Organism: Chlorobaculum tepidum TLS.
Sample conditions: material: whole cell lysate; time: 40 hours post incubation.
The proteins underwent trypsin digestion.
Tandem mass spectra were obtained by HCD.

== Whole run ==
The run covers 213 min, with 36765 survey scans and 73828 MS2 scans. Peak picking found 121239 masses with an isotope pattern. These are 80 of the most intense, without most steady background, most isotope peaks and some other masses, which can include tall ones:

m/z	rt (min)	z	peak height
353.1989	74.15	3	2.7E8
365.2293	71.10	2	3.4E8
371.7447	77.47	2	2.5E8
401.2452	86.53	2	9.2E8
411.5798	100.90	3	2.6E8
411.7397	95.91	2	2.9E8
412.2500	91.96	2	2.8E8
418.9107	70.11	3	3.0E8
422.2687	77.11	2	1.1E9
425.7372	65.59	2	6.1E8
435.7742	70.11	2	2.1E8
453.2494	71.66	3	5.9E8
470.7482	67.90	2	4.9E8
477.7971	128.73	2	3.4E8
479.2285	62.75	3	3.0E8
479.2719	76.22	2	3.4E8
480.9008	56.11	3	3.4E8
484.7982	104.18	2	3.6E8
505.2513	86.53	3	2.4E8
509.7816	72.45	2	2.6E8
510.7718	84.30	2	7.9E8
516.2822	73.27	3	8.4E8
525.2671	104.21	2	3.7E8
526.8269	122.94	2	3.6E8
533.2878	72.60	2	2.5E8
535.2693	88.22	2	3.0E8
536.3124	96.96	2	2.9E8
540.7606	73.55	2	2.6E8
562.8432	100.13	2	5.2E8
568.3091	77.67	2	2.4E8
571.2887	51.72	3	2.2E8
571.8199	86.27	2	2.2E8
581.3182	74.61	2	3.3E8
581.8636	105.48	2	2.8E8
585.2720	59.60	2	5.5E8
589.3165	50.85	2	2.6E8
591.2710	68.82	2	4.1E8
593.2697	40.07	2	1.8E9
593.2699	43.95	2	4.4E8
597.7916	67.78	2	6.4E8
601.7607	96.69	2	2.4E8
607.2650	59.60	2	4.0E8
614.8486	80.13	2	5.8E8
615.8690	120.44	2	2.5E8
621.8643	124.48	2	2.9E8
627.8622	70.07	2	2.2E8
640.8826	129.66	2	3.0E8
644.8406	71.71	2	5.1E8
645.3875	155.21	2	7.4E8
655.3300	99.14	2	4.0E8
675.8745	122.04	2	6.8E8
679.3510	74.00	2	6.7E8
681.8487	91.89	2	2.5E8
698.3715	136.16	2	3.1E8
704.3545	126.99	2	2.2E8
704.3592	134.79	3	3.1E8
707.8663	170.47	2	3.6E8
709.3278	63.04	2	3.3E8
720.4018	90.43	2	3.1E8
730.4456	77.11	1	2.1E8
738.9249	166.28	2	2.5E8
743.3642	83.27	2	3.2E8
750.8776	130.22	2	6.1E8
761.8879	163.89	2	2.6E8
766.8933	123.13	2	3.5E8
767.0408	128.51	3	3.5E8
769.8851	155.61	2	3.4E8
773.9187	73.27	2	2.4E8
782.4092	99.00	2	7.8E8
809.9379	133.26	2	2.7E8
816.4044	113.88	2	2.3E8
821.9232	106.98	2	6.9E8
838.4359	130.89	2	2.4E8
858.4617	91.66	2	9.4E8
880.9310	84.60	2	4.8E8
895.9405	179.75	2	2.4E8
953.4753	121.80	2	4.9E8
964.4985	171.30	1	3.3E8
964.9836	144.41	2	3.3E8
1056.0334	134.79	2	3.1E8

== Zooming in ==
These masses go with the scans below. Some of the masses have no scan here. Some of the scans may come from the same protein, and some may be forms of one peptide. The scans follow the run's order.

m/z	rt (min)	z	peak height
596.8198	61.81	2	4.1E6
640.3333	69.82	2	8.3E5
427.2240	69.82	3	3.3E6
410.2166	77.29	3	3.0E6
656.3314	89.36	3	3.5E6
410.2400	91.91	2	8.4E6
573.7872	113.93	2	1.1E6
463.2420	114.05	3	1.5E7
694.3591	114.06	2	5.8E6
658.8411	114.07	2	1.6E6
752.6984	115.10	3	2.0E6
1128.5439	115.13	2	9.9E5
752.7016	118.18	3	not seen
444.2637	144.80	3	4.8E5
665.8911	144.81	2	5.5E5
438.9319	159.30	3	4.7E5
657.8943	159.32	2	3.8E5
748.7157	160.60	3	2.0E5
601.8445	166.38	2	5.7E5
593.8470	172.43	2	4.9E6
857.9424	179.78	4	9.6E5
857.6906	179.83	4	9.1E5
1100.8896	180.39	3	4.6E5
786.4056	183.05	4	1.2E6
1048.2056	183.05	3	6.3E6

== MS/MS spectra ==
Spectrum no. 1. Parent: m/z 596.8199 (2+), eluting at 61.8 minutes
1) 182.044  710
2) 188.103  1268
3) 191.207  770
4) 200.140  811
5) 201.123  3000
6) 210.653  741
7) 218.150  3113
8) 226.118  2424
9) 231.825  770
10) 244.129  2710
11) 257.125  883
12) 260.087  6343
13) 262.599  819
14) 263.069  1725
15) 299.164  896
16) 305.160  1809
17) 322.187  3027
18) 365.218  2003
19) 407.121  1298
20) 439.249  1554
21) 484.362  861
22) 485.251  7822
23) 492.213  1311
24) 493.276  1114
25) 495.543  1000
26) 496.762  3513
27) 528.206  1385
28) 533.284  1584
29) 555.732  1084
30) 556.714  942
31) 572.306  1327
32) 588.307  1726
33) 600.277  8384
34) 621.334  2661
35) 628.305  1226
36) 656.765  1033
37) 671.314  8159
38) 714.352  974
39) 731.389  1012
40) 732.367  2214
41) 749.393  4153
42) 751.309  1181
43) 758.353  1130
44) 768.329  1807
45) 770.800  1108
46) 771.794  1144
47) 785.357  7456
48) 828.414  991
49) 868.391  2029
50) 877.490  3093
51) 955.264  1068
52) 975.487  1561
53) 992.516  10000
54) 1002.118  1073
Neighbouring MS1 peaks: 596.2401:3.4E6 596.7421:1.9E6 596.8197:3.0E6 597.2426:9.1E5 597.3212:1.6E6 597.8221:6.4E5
Peak assignments:
m/z 200.14: y2-H2O
m/z 201.12: b2
m/z 218.15: y2
m/z 365.22: y3
m/z 439.25: y7 2+
m/z 493.28: y4
m/z 496.76: y8 2+
m/z 572.31: b5
m/z 588.31: precursor-NH3 2+
m/z 621.33: y5
m/z 732.37: y6-NH3
m/z 749.39: y6
m/z 828.41: b7
m/z 877.49: y7
m/z 975.49: b8
m/z 992.52: y8
Peptide: SIDKQQQFAK
Conf.: almost certain
Protein: Pyruvate flavodoxin/ferrodoxin oxidoreductase (nifJ, Q8KC02)

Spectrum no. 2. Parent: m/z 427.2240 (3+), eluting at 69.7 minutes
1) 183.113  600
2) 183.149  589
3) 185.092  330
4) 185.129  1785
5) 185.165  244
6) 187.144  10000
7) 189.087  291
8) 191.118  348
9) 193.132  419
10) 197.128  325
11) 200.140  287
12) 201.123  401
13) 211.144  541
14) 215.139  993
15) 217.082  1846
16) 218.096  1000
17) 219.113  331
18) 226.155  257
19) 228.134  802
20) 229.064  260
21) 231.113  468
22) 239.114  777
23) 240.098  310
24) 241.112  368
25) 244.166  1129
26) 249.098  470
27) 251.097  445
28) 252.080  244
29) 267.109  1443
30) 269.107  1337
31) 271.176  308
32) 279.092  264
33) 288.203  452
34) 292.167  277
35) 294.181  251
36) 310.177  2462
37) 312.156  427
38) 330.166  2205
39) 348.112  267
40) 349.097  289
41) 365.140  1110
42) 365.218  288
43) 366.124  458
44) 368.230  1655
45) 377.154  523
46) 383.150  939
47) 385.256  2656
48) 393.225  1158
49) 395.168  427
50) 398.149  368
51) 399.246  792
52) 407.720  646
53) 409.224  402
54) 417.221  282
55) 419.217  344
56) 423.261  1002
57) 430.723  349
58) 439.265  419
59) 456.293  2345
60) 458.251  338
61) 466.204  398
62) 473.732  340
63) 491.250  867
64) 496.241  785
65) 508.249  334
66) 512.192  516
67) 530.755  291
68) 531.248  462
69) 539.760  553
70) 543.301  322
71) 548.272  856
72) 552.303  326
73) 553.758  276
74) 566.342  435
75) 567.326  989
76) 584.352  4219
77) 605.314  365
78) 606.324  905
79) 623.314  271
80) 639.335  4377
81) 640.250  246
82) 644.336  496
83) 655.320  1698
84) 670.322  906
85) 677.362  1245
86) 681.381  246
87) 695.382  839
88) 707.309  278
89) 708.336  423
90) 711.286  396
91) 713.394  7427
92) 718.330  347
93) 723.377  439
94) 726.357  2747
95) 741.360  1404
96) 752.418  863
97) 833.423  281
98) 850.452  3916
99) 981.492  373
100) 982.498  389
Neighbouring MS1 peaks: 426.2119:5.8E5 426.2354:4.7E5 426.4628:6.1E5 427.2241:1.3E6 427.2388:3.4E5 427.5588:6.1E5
Peak assignments:
m/z 185.13: b2
m/z 193.13: y3 2+
m/z 271.18: a3
m/z 288.20: y2
m/z 368.23: y3-NH3
m/z 377.15: int HEQ-H2O
m/z 383.15: int NMH
m/z 385.26: y3
m/z 395.17: int HEQ
m/z 398.15: int MHE
m/z 417.22: y7-NH3 2+
m/z 439.27: y4-NH3
m/z 456.29: y4
m/z 466.20: int HEQA
m/z 491.25: y8 2+
m/z 512.19: int NMHE
m/z 539.76: y9-NH3 2+
m/z 548.27: y9 2+
m/z 567.33: y5-NH3
m/z 584.35: y5
m/z 695.38: y6-H2O
m/z 713.39: y6
m/z 833.42: y7-NH3
m/z 850.45: y7
m/z 981.49: y8
m/z 982.50: y8 isotope
Peptide: ALNMHEQAPLR
Conf.: almost certain
Protein: Pyruvate flavodoxin/ferrodoxin oxidoreductase (nifJ, Q8KC02)
Probable second peptide in the scan: TLSELYK, charge 2, m/z 427.24; its peaks: b2 215.14, y2 310.18, y3 423.26, y4 552.30, y5 639.34, y6 752.42

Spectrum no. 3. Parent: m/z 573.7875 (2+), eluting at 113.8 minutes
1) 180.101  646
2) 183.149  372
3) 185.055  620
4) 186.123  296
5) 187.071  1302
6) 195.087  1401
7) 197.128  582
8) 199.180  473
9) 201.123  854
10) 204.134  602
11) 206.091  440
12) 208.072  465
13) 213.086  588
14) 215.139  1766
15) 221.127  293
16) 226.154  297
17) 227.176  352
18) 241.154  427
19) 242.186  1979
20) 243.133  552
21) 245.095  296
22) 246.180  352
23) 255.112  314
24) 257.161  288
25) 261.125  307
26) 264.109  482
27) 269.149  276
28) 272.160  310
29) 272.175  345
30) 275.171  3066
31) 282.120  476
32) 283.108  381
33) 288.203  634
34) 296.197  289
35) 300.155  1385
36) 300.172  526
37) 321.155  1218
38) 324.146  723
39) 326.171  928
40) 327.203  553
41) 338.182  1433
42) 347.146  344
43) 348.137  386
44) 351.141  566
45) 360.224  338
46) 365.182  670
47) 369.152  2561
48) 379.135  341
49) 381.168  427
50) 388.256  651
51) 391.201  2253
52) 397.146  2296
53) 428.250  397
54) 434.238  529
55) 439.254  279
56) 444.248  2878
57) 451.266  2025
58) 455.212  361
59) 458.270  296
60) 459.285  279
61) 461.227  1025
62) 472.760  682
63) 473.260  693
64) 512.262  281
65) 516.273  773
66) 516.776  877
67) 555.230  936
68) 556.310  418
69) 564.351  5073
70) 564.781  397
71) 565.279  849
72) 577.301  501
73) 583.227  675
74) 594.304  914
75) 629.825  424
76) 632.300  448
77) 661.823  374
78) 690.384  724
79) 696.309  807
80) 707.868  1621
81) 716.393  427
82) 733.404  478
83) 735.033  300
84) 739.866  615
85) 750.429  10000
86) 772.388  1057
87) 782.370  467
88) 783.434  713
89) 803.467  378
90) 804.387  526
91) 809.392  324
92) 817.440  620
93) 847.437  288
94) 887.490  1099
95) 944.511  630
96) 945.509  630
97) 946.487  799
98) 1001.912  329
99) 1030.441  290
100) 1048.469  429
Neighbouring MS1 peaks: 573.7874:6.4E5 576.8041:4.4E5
Peak assignments:
m/z 185.06: b2-H2O
m/z 264.11: int SGH-H2O
m/z 282.12: int SGH
m/z 283.11: b5-H2O 2+
m/z 321.16: y2-NH3
m/z 338.18: y2
m/z 369.15: a4
m/z 379.14: b4-H2O
m/z 381.17: int GHW
m/z 397.15: b4
m/z 434.24: y3-NH3
m/z 444.25: y6 2+
m/z 451.27: y3
m/z 472.76: y7 2+
m/z 473.26: y7 2+ isotope
m/z 516.27: y8 2+
m/z 516.78: y8 2+ isotope
m/z 555.23: a5
m/z 564.35: y4
m/z 564.78: precursor-H2O 2+
m/z 565.28: precursor-NH3 2+
m/z 583.23: b5
m/z 696.31: b6
m/z 733.40: y5-NH3
m/z 750.43: y5
m/z 809.39: b7
m/z 887.49: y6
m/z 944.51: y7
m/z 945.51: y7 isotope
Peptide: DSGHWLLYR
Conf.: almost certain
Protein: Pyruvate flavodoxin/ferrodoxin oxidoreductase (nifJ, Q8KC02)

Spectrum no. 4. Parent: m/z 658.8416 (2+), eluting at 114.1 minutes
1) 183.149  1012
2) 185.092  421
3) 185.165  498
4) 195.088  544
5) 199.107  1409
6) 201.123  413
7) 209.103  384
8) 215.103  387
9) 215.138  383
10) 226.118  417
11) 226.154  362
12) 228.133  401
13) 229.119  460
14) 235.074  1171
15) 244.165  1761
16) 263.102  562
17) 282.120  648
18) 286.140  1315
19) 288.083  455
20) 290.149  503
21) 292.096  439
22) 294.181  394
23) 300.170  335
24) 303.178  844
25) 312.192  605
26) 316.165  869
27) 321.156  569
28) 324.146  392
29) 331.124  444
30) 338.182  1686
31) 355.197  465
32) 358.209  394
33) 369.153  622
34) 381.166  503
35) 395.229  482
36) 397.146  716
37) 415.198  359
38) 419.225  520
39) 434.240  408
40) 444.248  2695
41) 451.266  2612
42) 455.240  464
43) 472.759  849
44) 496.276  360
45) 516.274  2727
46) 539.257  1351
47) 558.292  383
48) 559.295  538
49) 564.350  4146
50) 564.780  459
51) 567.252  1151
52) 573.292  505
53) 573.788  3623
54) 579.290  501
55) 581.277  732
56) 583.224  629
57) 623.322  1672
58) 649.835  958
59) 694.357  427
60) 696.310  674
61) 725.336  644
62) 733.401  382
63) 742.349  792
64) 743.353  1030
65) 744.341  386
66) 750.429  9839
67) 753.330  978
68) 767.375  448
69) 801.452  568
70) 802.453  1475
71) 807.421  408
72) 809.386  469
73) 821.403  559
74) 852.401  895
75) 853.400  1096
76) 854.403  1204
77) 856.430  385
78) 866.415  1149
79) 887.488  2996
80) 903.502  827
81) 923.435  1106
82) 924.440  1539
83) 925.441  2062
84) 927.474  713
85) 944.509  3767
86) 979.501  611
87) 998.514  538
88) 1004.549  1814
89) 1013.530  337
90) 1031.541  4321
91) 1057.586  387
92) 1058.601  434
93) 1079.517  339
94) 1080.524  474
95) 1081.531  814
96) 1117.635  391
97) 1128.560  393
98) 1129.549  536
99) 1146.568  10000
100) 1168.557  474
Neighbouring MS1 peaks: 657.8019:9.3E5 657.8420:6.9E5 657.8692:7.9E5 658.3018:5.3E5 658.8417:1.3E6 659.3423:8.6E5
Against scan 3, the neutral mass is about 170.11 Da heavier. The peaks in common include scan 3's y3, y4, y5, y6, y6 2+, y7, y7 2+ and y8 2+. Shifted by that mass: scan 3's b4 to 567.25 (b6 here), b5 to 753.33 (b7 here), b6 to 866.42 (b8 here), b7 to 979.50 (b9 here).
Peak assignments:
m/z 195.09: int GH
m/z 215.10: int VD
m/z 282.12: int SGH
m/z 286.14: b3
m/z 300.17: int WL
m/z 321.16: y2-NH3
m/z 324.15: int HW
m/z 338.18: y2
m/z 381.17: int GHW
m/z 397.15: int DSGH
m/z 434.24: y3-NH3
m/z 444.25: y6 2+
m/z 451.27: y3
m/z 472.76: y7 2+
m/z 516.27: y8 2+
m/z 539.26: a6
m/z 564.35: y4
m/z 564.78: y9-H2O 2+
m/z 567.25: b6
m/z 573.79: y9 2+
m/z 623.32: y10 2+
m/z 649.84: precursor-H2O 2+
m/z 725.34: a7
m/z 733.40: y5-NH3
m/z 750.43: y5
m/z 753.33: b7
m/z 866.42: b8
m/z 887.49: y6
m/z 927.47: y7-NH3
m/z 944.51: y7
m/z 979.50: b9
m/z 1013.53: y8-H2O
m/z 1031.54: y8
m/z 1128.56: y9-H2O
m/z 1129.55: y9-NH3
m/z 1146.57: y9
Peptide: AVDSGHWLLYR
Conf.: almost certain
Protein: Pyruvate flavodoxin/ferrodoxin oxidoreductase (nifJ, Q8KC02)

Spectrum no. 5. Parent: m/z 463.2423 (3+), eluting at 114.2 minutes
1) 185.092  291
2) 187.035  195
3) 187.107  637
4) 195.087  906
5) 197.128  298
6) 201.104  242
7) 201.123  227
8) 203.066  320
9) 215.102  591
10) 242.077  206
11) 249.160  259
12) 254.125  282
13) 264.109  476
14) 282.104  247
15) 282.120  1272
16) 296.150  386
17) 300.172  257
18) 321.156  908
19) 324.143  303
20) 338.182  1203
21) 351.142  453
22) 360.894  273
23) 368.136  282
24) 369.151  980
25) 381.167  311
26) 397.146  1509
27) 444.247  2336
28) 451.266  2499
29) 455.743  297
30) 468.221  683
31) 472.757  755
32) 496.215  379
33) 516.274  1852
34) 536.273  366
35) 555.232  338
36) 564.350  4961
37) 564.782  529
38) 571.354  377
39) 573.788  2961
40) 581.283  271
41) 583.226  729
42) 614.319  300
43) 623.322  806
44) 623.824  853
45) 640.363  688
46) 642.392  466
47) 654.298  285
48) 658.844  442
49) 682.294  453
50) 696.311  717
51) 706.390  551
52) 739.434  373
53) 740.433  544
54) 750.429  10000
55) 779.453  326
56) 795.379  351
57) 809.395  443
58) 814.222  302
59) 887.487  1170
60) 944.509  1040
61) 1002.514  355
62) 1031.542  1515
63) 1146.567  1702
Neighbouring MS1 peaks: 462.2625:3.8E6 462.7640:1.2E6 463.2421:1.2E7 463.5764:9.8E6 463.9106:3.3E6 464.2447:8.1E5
Relative to scan 4, the neutral mass is about 71.04 Da heavier. The two peak together, so the shorter may have broken off the longer in the ion source. Recurring here: that scan's y6 2+, y7, y7 2+, y8, y8 2+, y9, y9 2+ and y10 2+.
Peak assignments:
m/z 187.11: int VD-CO
m/z 195.09: int GH
m/z 203.07: int DS
m/z 215.10: int VD
m/z 264.11: int SGH-H2O
m/z 282.12: int SGH
m/z 296.15: int HW-CO
m/z 300.17: int WL
m/z 321.16: y2-NH3
m/z 324.14: int HW
m/z 338.18: y2
m/z 381.17: int GHW
m/z 397.15: int DSGH
m/z 444.25: y6 2+
m/z 451.27: y3
m/z 472.76: y7 2+
m/z 516.27: y8 2+
m/z 564.35: y4
m/z 564.78: y9-H2O 2+
m/z 573.79: y9 2+
m/z 614.32: y10-H2O 2+
m/z 623.32: y10 2+
m/z 623.82: y10 2+ isotope
m/z 658.84: y11 2+
m/z 750.43: y5
m/z 887.49: y6
m/z 944.51: y7
m/z 1031.54: y8
m/z 1146.57: y9
Peptide: AAVDSGHWLLYR
Conf.: almost certain
Protein: Pyruvate flavodoxin/ferrodoxin oxidoreductase (nifJ, Q8KC02)

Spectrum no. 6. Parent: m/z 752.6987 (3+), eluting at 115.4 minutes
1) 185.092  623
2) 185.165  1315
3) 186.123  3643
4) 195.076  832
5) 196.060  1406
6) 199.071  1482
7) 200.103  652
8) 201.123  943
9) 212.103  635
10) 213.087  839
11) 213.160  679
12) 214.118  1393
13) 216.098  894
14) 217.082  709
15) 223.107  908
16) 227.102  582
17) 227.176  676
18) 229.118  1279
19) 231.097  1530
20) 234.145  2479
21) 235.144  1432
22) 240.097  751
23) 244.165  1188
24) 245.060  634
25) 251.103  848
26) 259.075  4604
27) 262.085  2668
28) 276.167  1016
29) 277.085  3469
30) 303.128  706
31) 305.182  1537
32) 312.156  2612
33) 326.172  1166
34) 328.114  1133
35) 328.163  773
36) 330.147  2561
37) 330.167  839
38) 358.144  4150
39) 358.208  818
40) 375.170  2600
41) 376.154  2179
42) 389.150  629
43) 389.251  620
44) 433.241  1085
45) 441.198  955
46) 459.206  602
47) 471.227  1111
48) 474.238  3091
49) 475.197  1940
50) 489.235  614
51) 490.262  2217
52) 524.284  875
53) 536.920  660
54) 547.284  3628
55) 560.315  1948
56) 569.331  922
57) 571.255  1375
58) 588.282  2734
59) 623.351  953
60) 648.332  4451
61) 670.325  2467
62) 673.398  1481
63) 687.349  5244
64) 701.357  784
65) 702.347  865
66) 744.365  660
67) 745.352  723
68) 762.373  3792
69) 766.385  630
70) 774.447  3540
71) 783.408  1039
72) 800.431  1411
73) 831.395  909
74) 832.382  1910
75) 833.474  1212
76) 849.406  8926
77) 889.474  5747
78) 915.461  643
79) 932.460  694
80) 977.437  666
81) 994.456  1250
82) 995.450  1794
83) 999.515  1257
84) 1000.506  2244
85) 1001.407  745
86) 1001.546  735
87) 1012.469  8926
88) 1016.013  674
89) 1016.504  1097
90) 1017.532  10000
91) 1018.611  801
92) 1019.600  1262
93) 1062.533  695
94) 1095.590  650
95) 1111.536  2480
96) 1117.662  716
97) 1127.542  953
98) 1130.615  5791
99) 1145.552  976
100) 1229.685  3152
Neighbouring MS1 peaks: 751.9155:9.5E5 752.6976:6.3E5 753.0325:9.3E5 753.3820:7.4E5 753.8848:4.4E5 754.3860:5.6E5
Peak assignments:
m/z 185.17: int LV-CO
m/z 186.12: a2
m/z 199.07: int DT-H2O
m/z 200.10: int QA
m/z 201.12: int LD-CO
m/z 213.09: int TE-H2O
m/z 213.16: int LV
m/z 214.12: b2
m/z 216.10: int NT
m/z 217.08: int DT
m/z 223.11: int YS-CO
m/z 229.12: int LD
m/z 231.10: int TE
m/z 234.15: y2
m/z 251.10: int YS
m/z 262.09: int NM[+15.9949]
m/z 303.13: int SNT
m/z 305.18: y3
m/z 312.16: int LDT-H2O
m/z 328.16: b3
m/z 330.17: int LDT
m/z 375.17: int NM[+15.9949]L
m/z 433.24: y4
m/z 459.21: int LDTE
m/z 474.24: int VNM[+15.9949]L
m/z 475.20: b4
m/z 490.26: y5
m/z 524.28: b5-CH4SO
m/z 547.28: y6
m/z 571.26: b5-NH3
m/z 588.28: b5
m/z 623.35: b6-CH4SO
m/z 648.33: y7
m/z 670.33: b6-NH3
m/z 687.35: b6
m/z 744.37: y8-H2O
m/z 745.35: y8-NH3
m/z 762.37: y8
m/z 783.41: b7-NH3
m/z 800.43: b7
m/z 831.40: y9-H2O
m/z 832.38: y9-NH3
m/z 849.41: y9
m/z 915.46: b8
m/z 994.46: y10-H2O
m/z 995.45: y10-NH3
m/z 1012.47: y10
m/z 1016.50: b9
m/z 1111.54: y11
m/z 1127.54: b10-H2O
m/z 1145.55: b10
Peptide: NVNM[+15.9949]LVLDTEVYSNTGGQASK
Conf.: almost certain
Protein: Pyruvate flavodoxin/ferrodoxin oxidoreductase (nifJ, Q8KC02)
Probable second peptide in the scan: EM[+15.9949]VIQDTLGNITR, charge 2, m/z 753.39; its peaks: y2 276.17, b2 277.09, b3 376.15, y3 389.25, b4 489.24, y5 560.32, y6 673.40, y7 774.45, y8 889.47, y9 1017.53, y10 1130.62, y11 1229.69

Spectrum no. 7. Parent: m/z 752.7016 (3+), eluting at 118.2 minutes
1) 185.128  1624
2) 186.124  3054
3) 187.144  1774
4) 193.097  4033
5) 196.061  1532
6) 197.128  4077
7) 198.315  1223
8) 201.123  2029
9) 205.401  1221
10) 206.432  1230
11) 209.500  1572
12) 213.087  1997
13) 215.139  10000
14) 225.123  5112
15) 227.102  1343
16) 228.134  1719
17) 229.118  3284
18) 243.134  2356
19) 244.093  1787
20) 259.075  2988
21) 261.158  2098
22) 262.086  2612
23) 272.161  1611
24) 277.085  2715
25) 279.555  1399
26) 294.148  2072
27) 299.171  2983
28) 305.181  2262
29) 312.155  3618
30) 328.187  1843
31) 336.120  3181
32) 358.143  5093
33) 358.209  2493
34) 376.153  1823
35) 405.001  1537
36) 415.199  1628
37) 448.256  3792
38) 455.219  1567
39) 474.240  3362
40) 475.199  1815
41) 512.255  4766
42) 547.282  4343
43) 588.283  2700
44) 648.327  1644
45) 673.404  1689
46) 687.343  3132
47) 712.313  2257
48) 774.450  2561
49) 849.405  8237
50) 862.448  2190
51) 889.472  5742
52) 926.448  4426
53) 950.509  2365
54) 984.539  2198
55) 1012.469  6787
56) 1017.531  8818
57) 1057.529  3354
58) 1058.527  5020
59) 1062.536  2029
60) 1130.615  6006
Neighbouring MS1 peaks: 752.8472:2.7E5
Same precursor as scan 6, but 3 min later. Recurring here: scan 6's b4, b5, b6, y3, y6, y7, y9 and y10.
Peak assignments:
m/z 186.12: a2
m/z 305.18: y3
m/z 475.20: b4
m/z 547.28: y6
m/z 588.28: b5
m/z 648.33: y7
m/z 687.34: b6
m/z 849.41: y9
m/z 1012.47: y10
m/z 1062.54: y20-H2O 2+
Peptide: NVNM[+15.9949]LVLDTEVYSNTGGQASK
Conf.: highly likely
Protein: Pyruvate flavodoxin/ferrodoxin oxidoreductase (nifJ, Q8KC02)

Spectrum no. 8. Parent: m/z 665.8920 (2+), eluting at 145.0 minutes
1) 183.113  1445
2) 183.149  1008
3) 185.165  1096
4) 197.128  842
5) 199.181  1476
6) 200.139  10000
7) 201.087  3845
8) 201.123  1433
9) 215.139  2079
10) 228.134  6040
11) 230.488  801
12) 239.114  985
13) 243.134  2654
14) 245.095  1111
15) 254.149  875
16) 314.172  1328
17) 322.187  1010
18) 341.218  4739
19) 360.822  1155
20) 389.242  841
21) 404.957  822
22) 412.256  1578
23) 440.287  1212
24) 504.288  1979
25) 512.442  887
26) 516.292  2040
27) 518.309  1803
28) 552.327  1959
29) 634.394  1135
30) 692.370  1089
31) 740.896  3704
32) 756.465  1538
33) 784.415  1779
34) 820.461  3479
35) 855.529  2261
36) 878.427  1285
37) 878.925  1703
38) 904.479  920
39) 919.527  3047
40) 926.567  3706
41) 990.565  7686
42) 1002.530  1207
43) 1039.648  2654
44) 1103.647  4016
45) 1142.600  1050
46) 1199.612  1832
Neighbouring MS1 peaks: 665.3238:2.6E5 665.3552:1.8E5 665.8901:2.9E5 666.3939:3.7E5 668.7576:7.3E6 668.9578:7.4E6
Peak assignments:
m/z 200.14: a2
m/z 228.13: b2
m/z 341.22: b3
m/z 412.26: b4
m/z 552.33: y10 2+
m/z 634.39: y5
m/z 756.47: y7-CH4SO
m/z 820.46: y7
m/z 855.53: y8-CH4SO
m/z 919.53: y8
m/z 926.57: y9-CH4SO
m/z 990.57: y9
m/z 1039.65: y10-CH4SO
m/z 1103.65: y10
Peptide: NLLAVADM[+15.9949]LVKK
Conf.: highly likely
Protein: Pyruvate flavodoxin/ferrodoxin oxidoreductase (nifJ, Q8KC02)

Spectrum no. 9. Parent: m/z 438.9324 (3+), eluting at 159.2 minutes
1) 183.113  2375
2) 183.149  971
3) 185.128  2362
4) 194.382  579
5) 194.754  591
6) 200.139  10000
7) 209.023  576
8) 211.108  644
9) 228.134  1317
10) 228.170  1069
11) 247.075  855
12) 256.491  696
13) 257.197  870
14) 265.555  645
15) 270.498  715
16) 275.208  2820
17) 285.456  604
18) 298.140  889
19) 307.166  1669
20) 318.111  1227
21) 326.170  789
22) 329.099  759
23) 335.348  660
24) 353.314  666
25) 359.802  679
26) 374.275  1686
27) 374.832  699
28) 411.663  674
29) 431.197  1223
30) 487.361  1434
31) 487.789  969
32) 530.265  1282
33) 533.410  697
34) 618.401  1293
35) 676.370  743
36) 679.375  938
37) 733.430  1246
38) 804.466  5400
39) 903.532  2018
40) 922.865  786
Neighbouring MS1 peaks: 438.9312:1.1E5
Relative to scan 8, this peptide measures about 15.99 Da lighter. Recurring here: scan 8's b2. Shifted by that mass: scan 8's y5 to 618.40, y7 to 804.47, y8 to 903.53.
Peak assignments:
m/z 185.13: int LA
m/z 200.14: a2
m/z 211.11: b2-NH3
m/z 228.13: b2
m/z 228.17: int VK
m/z 247.08: int DM
m/z 257.20: y2-H2O
m/z 275.21: y2
m/z 318.11: int ADM
m/z 374.28: y3
m/z 431.20: int ADML
m/z 487.36: y4
m/z 487.79: y9 2+
m/z 618.40: y5
m/z 679.38: b7-H2O
m/z 733.43: y6
m/z 804.47: y7
m/z 903.53: y8
Peptide: NLLAVADMLVKK
Conf.: almost certain
Protein: Pyruvate flavodoxin/ferrodoxin oxidoreductase (nifJ, Q8KC02)

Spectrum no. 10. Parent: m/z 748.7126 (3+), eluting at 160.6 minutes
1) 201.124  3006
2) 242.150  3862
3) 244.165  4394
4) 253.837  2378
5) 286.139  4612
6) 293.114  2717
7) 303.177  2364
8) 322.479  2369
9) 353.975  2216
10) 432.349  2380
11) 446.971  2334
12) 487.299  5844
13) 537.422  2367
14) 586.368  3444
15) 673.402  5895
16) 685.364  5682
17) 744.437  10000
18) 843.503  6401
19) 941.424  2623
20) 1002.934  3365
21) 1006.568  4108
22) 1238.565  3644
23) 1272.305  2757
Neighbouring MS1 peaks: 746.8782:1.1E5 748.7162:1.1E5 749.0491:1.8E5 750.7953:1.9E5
Peak assignments:
m/z 201.12: a2
m/z 242.15: int ALG
m/z 286.14: b3
m/z 303.18: y3
m/z 487.30: y5
m/z 586.37: y6
m/z 673.40: y7
m/z 744.44: y8
m/z 843.50: y9
m/z 1006.57: y10
m/z 1238.57: b12
Peptide: DLGLISM[+15.9949]SYGNAYVASVALGAR
Conf.: highly likely
Protein: Pyruvate flavodoxin/ferrodoxin oxidoreductase (nifJ, Q8KC02)

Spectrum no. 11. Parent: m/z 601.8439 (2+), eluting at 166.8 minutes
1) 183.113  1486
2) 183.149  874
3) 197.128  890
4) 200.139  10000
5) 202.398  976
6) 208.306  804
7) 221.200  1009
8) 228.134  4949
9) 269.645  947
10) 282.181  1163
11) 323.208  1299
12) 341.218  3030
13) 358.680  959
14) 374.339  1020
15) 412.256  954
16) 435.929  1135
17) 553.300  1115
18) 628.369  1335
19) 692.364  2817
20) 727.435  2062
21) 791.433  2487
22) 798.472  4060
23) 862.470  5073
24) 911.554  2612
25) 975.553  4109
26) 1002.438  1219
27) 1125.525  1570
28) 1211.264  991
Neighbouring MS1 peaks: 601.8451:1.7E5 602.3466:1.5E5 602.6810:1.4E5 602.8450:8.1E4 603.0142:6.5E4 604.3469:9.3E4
Against scan 8, the neutral mass is about 128.10 Da lighter. Recurring here: scan 8's b2, b3 and b4. Moved by the same mass: scan 8's y7 to 692.36 (y6 here), y8 to 791.43 (y7 here), y9 to 862.47 (y8 here), y10 to 975.55 (y9 here).
Peak assignments:
m/z 200.14: a2
m/z 228.13: b2
m/z 323.21: b3-H2O
m/z 341.22: b3
m/z 412.26: b4
m/z 628.37: y6-CH4SO
m/z 692.36: y6
m/z 727.44: y7-CH4SO
m/z 791.43: y7
m/z 798.47: y8-CH4SO
m/z 862.47: y8
m/z 911.55: y9-CH4SO
m/z 975.55: y9
Peptide: NLLAVADM[+15.9949]LVK
Conf.: highly likely
Protein: Pyruvate flavodoxin/ferrodoxin oxidoreductase (nifJ, Q8KC02)

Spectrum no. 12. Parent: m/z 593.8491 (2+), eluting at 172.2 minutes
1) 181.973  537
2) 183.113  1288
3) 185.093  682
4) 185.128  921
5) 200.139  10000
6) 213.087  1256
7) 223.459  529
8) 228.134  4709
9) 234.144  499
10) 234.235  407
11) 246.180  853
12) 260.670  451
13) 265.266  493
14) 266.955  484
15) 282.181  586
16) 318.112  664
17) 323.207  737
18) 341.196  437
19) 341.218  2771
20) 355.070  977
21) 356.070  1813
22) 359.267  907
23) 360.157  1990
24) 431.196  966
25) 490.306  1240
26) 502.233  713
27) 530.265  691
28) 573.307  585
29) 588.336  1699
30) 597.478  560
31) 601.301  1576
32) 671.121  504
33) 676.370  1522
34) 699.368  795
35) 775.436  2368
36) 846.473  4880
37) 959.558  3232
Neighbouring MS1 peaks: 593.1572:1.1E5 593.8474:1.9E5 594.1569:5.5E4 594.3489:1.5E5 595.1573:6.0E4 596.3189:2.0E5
Against scan 11, the neutral mass is about 15.99 Da lighter. The peaks in common include that scan's b2 and b3. Shifted by that mass: scan 11's y6 to 676.37, y7 to 775.44, y8 to 846.47, y9 to 959.56.
Peak assignments:
m/z 185.13: int LA
m/z 200.14: a2
m/z 228.13: b2
m/z 246.18: y2
m/z 318.11: int ADM
m/z 323.21: b3-H2O
m/z 341.22: b3
m/z 359.27: y3
m/z 360.16: int DML
m/z 431.20: int ADML
m/z 490.31: y4
m/z 676.37: y6
m/z 775.44: y7
m/z 846.47: y8
m/z 959.56: y9
Peptide: NLLAVADMLVK
Conf.: almost certain
Protein: Pyruvate flavodoxin/ferrodoxin oxidoreductase (nifJ, Q8KC02)

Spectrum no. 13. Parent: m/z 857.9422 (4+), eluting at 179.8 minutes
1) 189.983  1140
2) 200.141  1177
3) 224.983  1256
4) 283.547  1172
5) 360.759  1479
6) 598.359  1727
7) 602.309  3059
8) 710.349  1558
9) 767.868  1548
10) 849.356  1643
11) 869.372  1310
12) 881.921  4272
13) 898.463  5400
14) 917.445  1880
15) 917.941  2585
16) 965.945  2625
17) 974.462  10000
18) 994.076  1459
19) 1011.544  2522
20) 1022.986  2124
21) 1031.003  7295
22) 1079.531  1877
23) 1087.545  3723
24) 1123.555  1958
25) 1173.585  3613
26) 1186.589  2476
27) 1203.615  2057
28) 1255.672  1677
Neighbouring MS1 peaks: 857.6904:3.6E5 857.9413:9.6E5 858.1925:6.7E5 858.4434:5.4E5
Peak assignments:
m/z 598.36: b6
m/z 602.31: y9 2+
m/z 710.35: y11 2+
m/z 881.92: y14 2+
m/z 898.46: b9
m/z 917.45: y15 2+
m/z 917.94: y15 2+ isotope
m/z 965.95: y16-NH3 2+
m/z 974.46: y16 2+
m/z 1011.54: b10
m/z 1031.00: y17 2+
m/z 1087.55: y18 2+
m/z 1173.59: y20 2+
m/z 1186.59: y9-NH3
m/z 1203.62: y9
Peptide: KLAGDIGENLATAILNATQNSEPEIFEQRER at M+1
Conf.: highly likely
Protein: Pyruvate flavodoxin/ferrodoxin oxidoreductase (nifJ, Q8KC02)

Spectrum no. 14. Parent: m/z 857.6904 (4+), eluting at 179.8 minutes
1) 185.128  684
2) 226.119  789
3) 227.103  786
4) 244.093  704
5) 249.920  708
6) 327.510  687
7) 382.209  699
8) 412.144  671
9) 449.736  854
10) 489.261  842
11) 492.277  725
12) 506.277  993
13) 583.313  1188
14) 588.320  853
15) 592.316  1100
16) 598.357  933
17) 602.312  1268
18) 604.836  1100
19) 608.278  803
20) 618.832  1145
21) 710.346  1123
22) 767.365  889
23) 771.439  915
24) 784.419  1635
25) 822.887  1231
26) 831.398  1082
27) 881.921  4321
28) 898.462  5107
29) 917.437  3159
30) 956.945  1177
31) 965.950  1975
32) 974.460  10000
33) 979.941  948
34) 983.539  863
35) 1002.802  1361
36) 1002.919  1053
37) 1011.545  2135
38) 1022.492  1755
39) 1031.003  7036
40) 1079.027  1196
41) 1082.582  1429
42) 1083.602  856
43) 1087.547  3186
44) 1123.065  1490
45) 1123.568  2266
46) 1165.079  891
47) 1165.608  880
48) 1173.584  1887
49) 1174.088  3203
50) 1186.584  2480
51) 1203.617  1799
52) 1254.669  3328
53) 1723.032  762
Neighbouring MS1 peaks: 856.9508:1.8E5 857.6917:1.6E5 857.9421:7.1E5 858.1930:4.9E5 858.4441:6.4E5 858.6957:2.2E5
Peak assignments:
m/z 185.13: int LA
m/z 227.10: int EP
m/z 244.09: int EN
m/z 449.74: b9 2+
m/z 489.26: y7 2+
m/z 506.28: b10 2+
m/z 583.31: b12-H2O 2+
m/z 588.32: y4
m/z 592.32: b12 2+
m/z 598.36: b6
m/z 602.31: y9 2+
m/z 618.83: b13-H2O 2+
m/z 710.35: y11 2+
m/z 767.37: y12 2+
m/z 784.42: b8
m/z 822.89: y13-NH3 2+
m/z 831.40: y13 2+
m/z 881.92: y14 2+
m/z 898.46: b9
m/z 917.44: y15 2+
m/z 965.95: y16-NH3 2+
m/z 974.46: y16 2+
m/z 1011.55: b10
m/z 1022.49: y17-NH3 2+
m/z 1031.00: y17 2+
m/z 1079.03: y18-NH3 2+
m/z 1082.58: b11
m/z 1087.55: y18 2+
m/z 1123.07: y19 2+
m/z 1123.57: y19 2+ isotope
m/z 1165.08: y20-NH3 2+
m/z 1173.58: y20 2+
m/z 1174.09: y20 2+ isotope
m/z 1186.58: y9-NH3
m/z 1203.62: y9
m/z 1254.67: b13
Peptide: KLAGDIGENLATAILNATQNSEPEIFEQRER
Conf.: almost certain
Protein: Pyruvate flavodoxin/ferrodoxin oxidoreductase (nifJ, Q8KC02)

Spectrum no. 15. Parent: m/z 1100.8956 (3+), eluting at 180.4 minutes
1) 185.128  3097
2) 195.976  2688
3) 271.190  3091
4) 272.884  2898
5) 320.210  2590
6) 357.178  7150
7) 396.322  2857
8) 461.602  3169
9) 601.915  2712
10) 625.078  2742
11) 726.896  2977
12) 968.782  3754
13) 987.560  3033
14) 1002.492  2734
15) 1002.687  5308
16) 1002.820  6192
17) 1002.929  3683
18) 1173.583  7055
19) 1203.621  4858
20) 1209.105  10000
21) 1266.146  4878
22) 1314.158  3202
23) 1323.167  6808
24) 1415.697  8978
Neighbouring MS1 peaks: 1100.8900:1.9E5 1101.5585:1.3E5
Peak assignments:
m/z 185.13: b2
m/z 357.18: b4
m/z 1173.58: y20 2+
m/z 1203.62: y9
m/z 1209.11: y21 2+
m/z 1314.16: y23-NH3 2+
m/z 1415.70: y25 2+
Peptide: LAGDIGENLATAILNATQNSEPEIFEQRER at M+1
Conf.: about even
Protein: Pyruvate flavodoxin/ferrodoxin oxidoreductase (nifJ, Q8KC02), if the peptide is right

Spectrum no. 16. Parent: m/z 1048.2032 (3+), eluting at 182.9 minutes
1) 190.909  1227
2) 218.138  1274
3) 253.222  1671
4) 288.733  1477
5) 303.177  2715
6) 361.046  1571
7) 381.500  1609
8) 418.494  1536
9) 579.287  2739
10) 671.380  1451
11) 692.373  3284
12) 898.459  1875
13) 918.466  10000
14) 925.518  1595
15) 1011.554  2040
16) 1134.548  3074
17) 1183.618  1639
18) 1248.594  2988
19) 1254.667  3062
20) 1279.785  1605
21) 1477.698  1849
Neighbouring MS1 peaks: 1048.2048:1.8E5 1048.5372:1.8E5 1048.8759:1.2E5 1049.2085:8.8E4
Relative to scan 14, the neutral mass is about 285.14 Da lighter. The peaks in common include that scan's b9, b10 and b13. Shifted by that mass: scan 14's y4 to 303.18 (y2 here), y9 to 918.47 (y7 here).
Peak assignments:
m/z 303.18: y2
m/z 579.29: y4
m/z 692.37: y5
m/z 898.46: b9
m/z 918.47: y7
m/z 1011.55: b10
m/z 1134.55: y9
m/z 1183.62: b12
m/z 1248.59: y10
m/z 1254.67: b13
m/z 1477.70: y12
Peptide: KLAGDIGENLATAILNATQNSEPEIFEQR
Conf.: highly likely
Protein: Pyruvate flavodoxin/ferrodoxin oxidoreductase (nifJ, Q8KC02)

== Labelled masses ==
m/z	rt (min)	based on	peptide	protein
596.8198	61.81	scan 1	SIDKQQQFAK	nifJ
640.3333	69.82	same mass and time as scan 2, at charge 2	ALNMHEQAPLR	nifJ
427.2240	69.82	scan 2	ALNMHEQAPLR	nifJ
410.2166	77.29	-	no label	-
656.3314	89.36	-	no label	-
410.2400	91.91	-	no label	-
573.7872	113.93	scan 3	DSGHWLLYR	nifJ
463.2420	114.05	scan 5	AAVDSGHWLLYR	nifJ
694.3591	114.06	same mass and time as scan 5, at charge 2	AAVDSGHWLLYR	nifJ
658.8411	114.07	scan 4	AVDSGHWLLYR	nifJ
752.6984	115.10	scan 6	NVNM[+15.9949]LVLDTEVYSNTGGQASK	nifJ
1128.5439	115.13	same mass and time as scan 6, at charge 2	NVNM[+15.9949]LVLDTEVYSNTGGQASK	nifJ
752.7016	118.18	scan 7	NVNM[+15.9949]LVLDTEVYSNTGGQASK	nifJ
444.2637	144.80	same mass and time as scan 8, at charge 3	NLLAVADM[+15.9949]LVKK	nifJ
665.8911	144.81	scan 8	NLLAVADM[+15.9949]LVKK	nifJ
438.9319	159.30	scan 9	NLLAVADMLVKK	nifJ
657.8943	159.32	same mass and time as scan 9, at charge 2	NLLAVADMLVKK	nifJ
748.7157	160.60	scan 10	DLGLISM[+15.9949]SYGNAYVASVALGAR	nifJ
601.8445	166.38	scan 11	NLLAVADM[+15.9949]LVK	nifJ
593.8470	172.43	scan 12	NLLAVADMLVK	nifJ
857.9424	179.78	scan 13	KLAGDIGENLATAILNATQNSEPEIFEQRER at M+1	nifJ
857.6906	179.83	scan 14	KLAGDIGENLATAILNATQNSEPEIFEQRER	nifJ
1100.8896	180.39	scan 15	LAGDIGENLATAILNATQNSEPEIFEQRER at M+1 (uncertain)	nifJ, if the peptide is right
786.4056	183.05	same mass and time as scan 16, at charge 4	KLAGDIGENLATAILNATQNSEPEIFEQR	nifJ
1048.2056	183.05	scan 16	KLAGDIGENLATAILNATQNSEPEIFEQR	nifJ

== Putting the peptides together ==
- Scans 1, 2, 3, 4, 5, 6, 7, 8, 9, 10, 11, 12, 13, 14 and 16: 11 peptides of Pyruvate flavodoxin/ferrodoxin oxidoreductase (nifJ, Q8KC02). These scans cover residues 772-782, 894-903, 908-938, 956-967, 995-1015, 1036-1057 and 1099-1110 of its 1185 residues. Scan 15 may belong here too.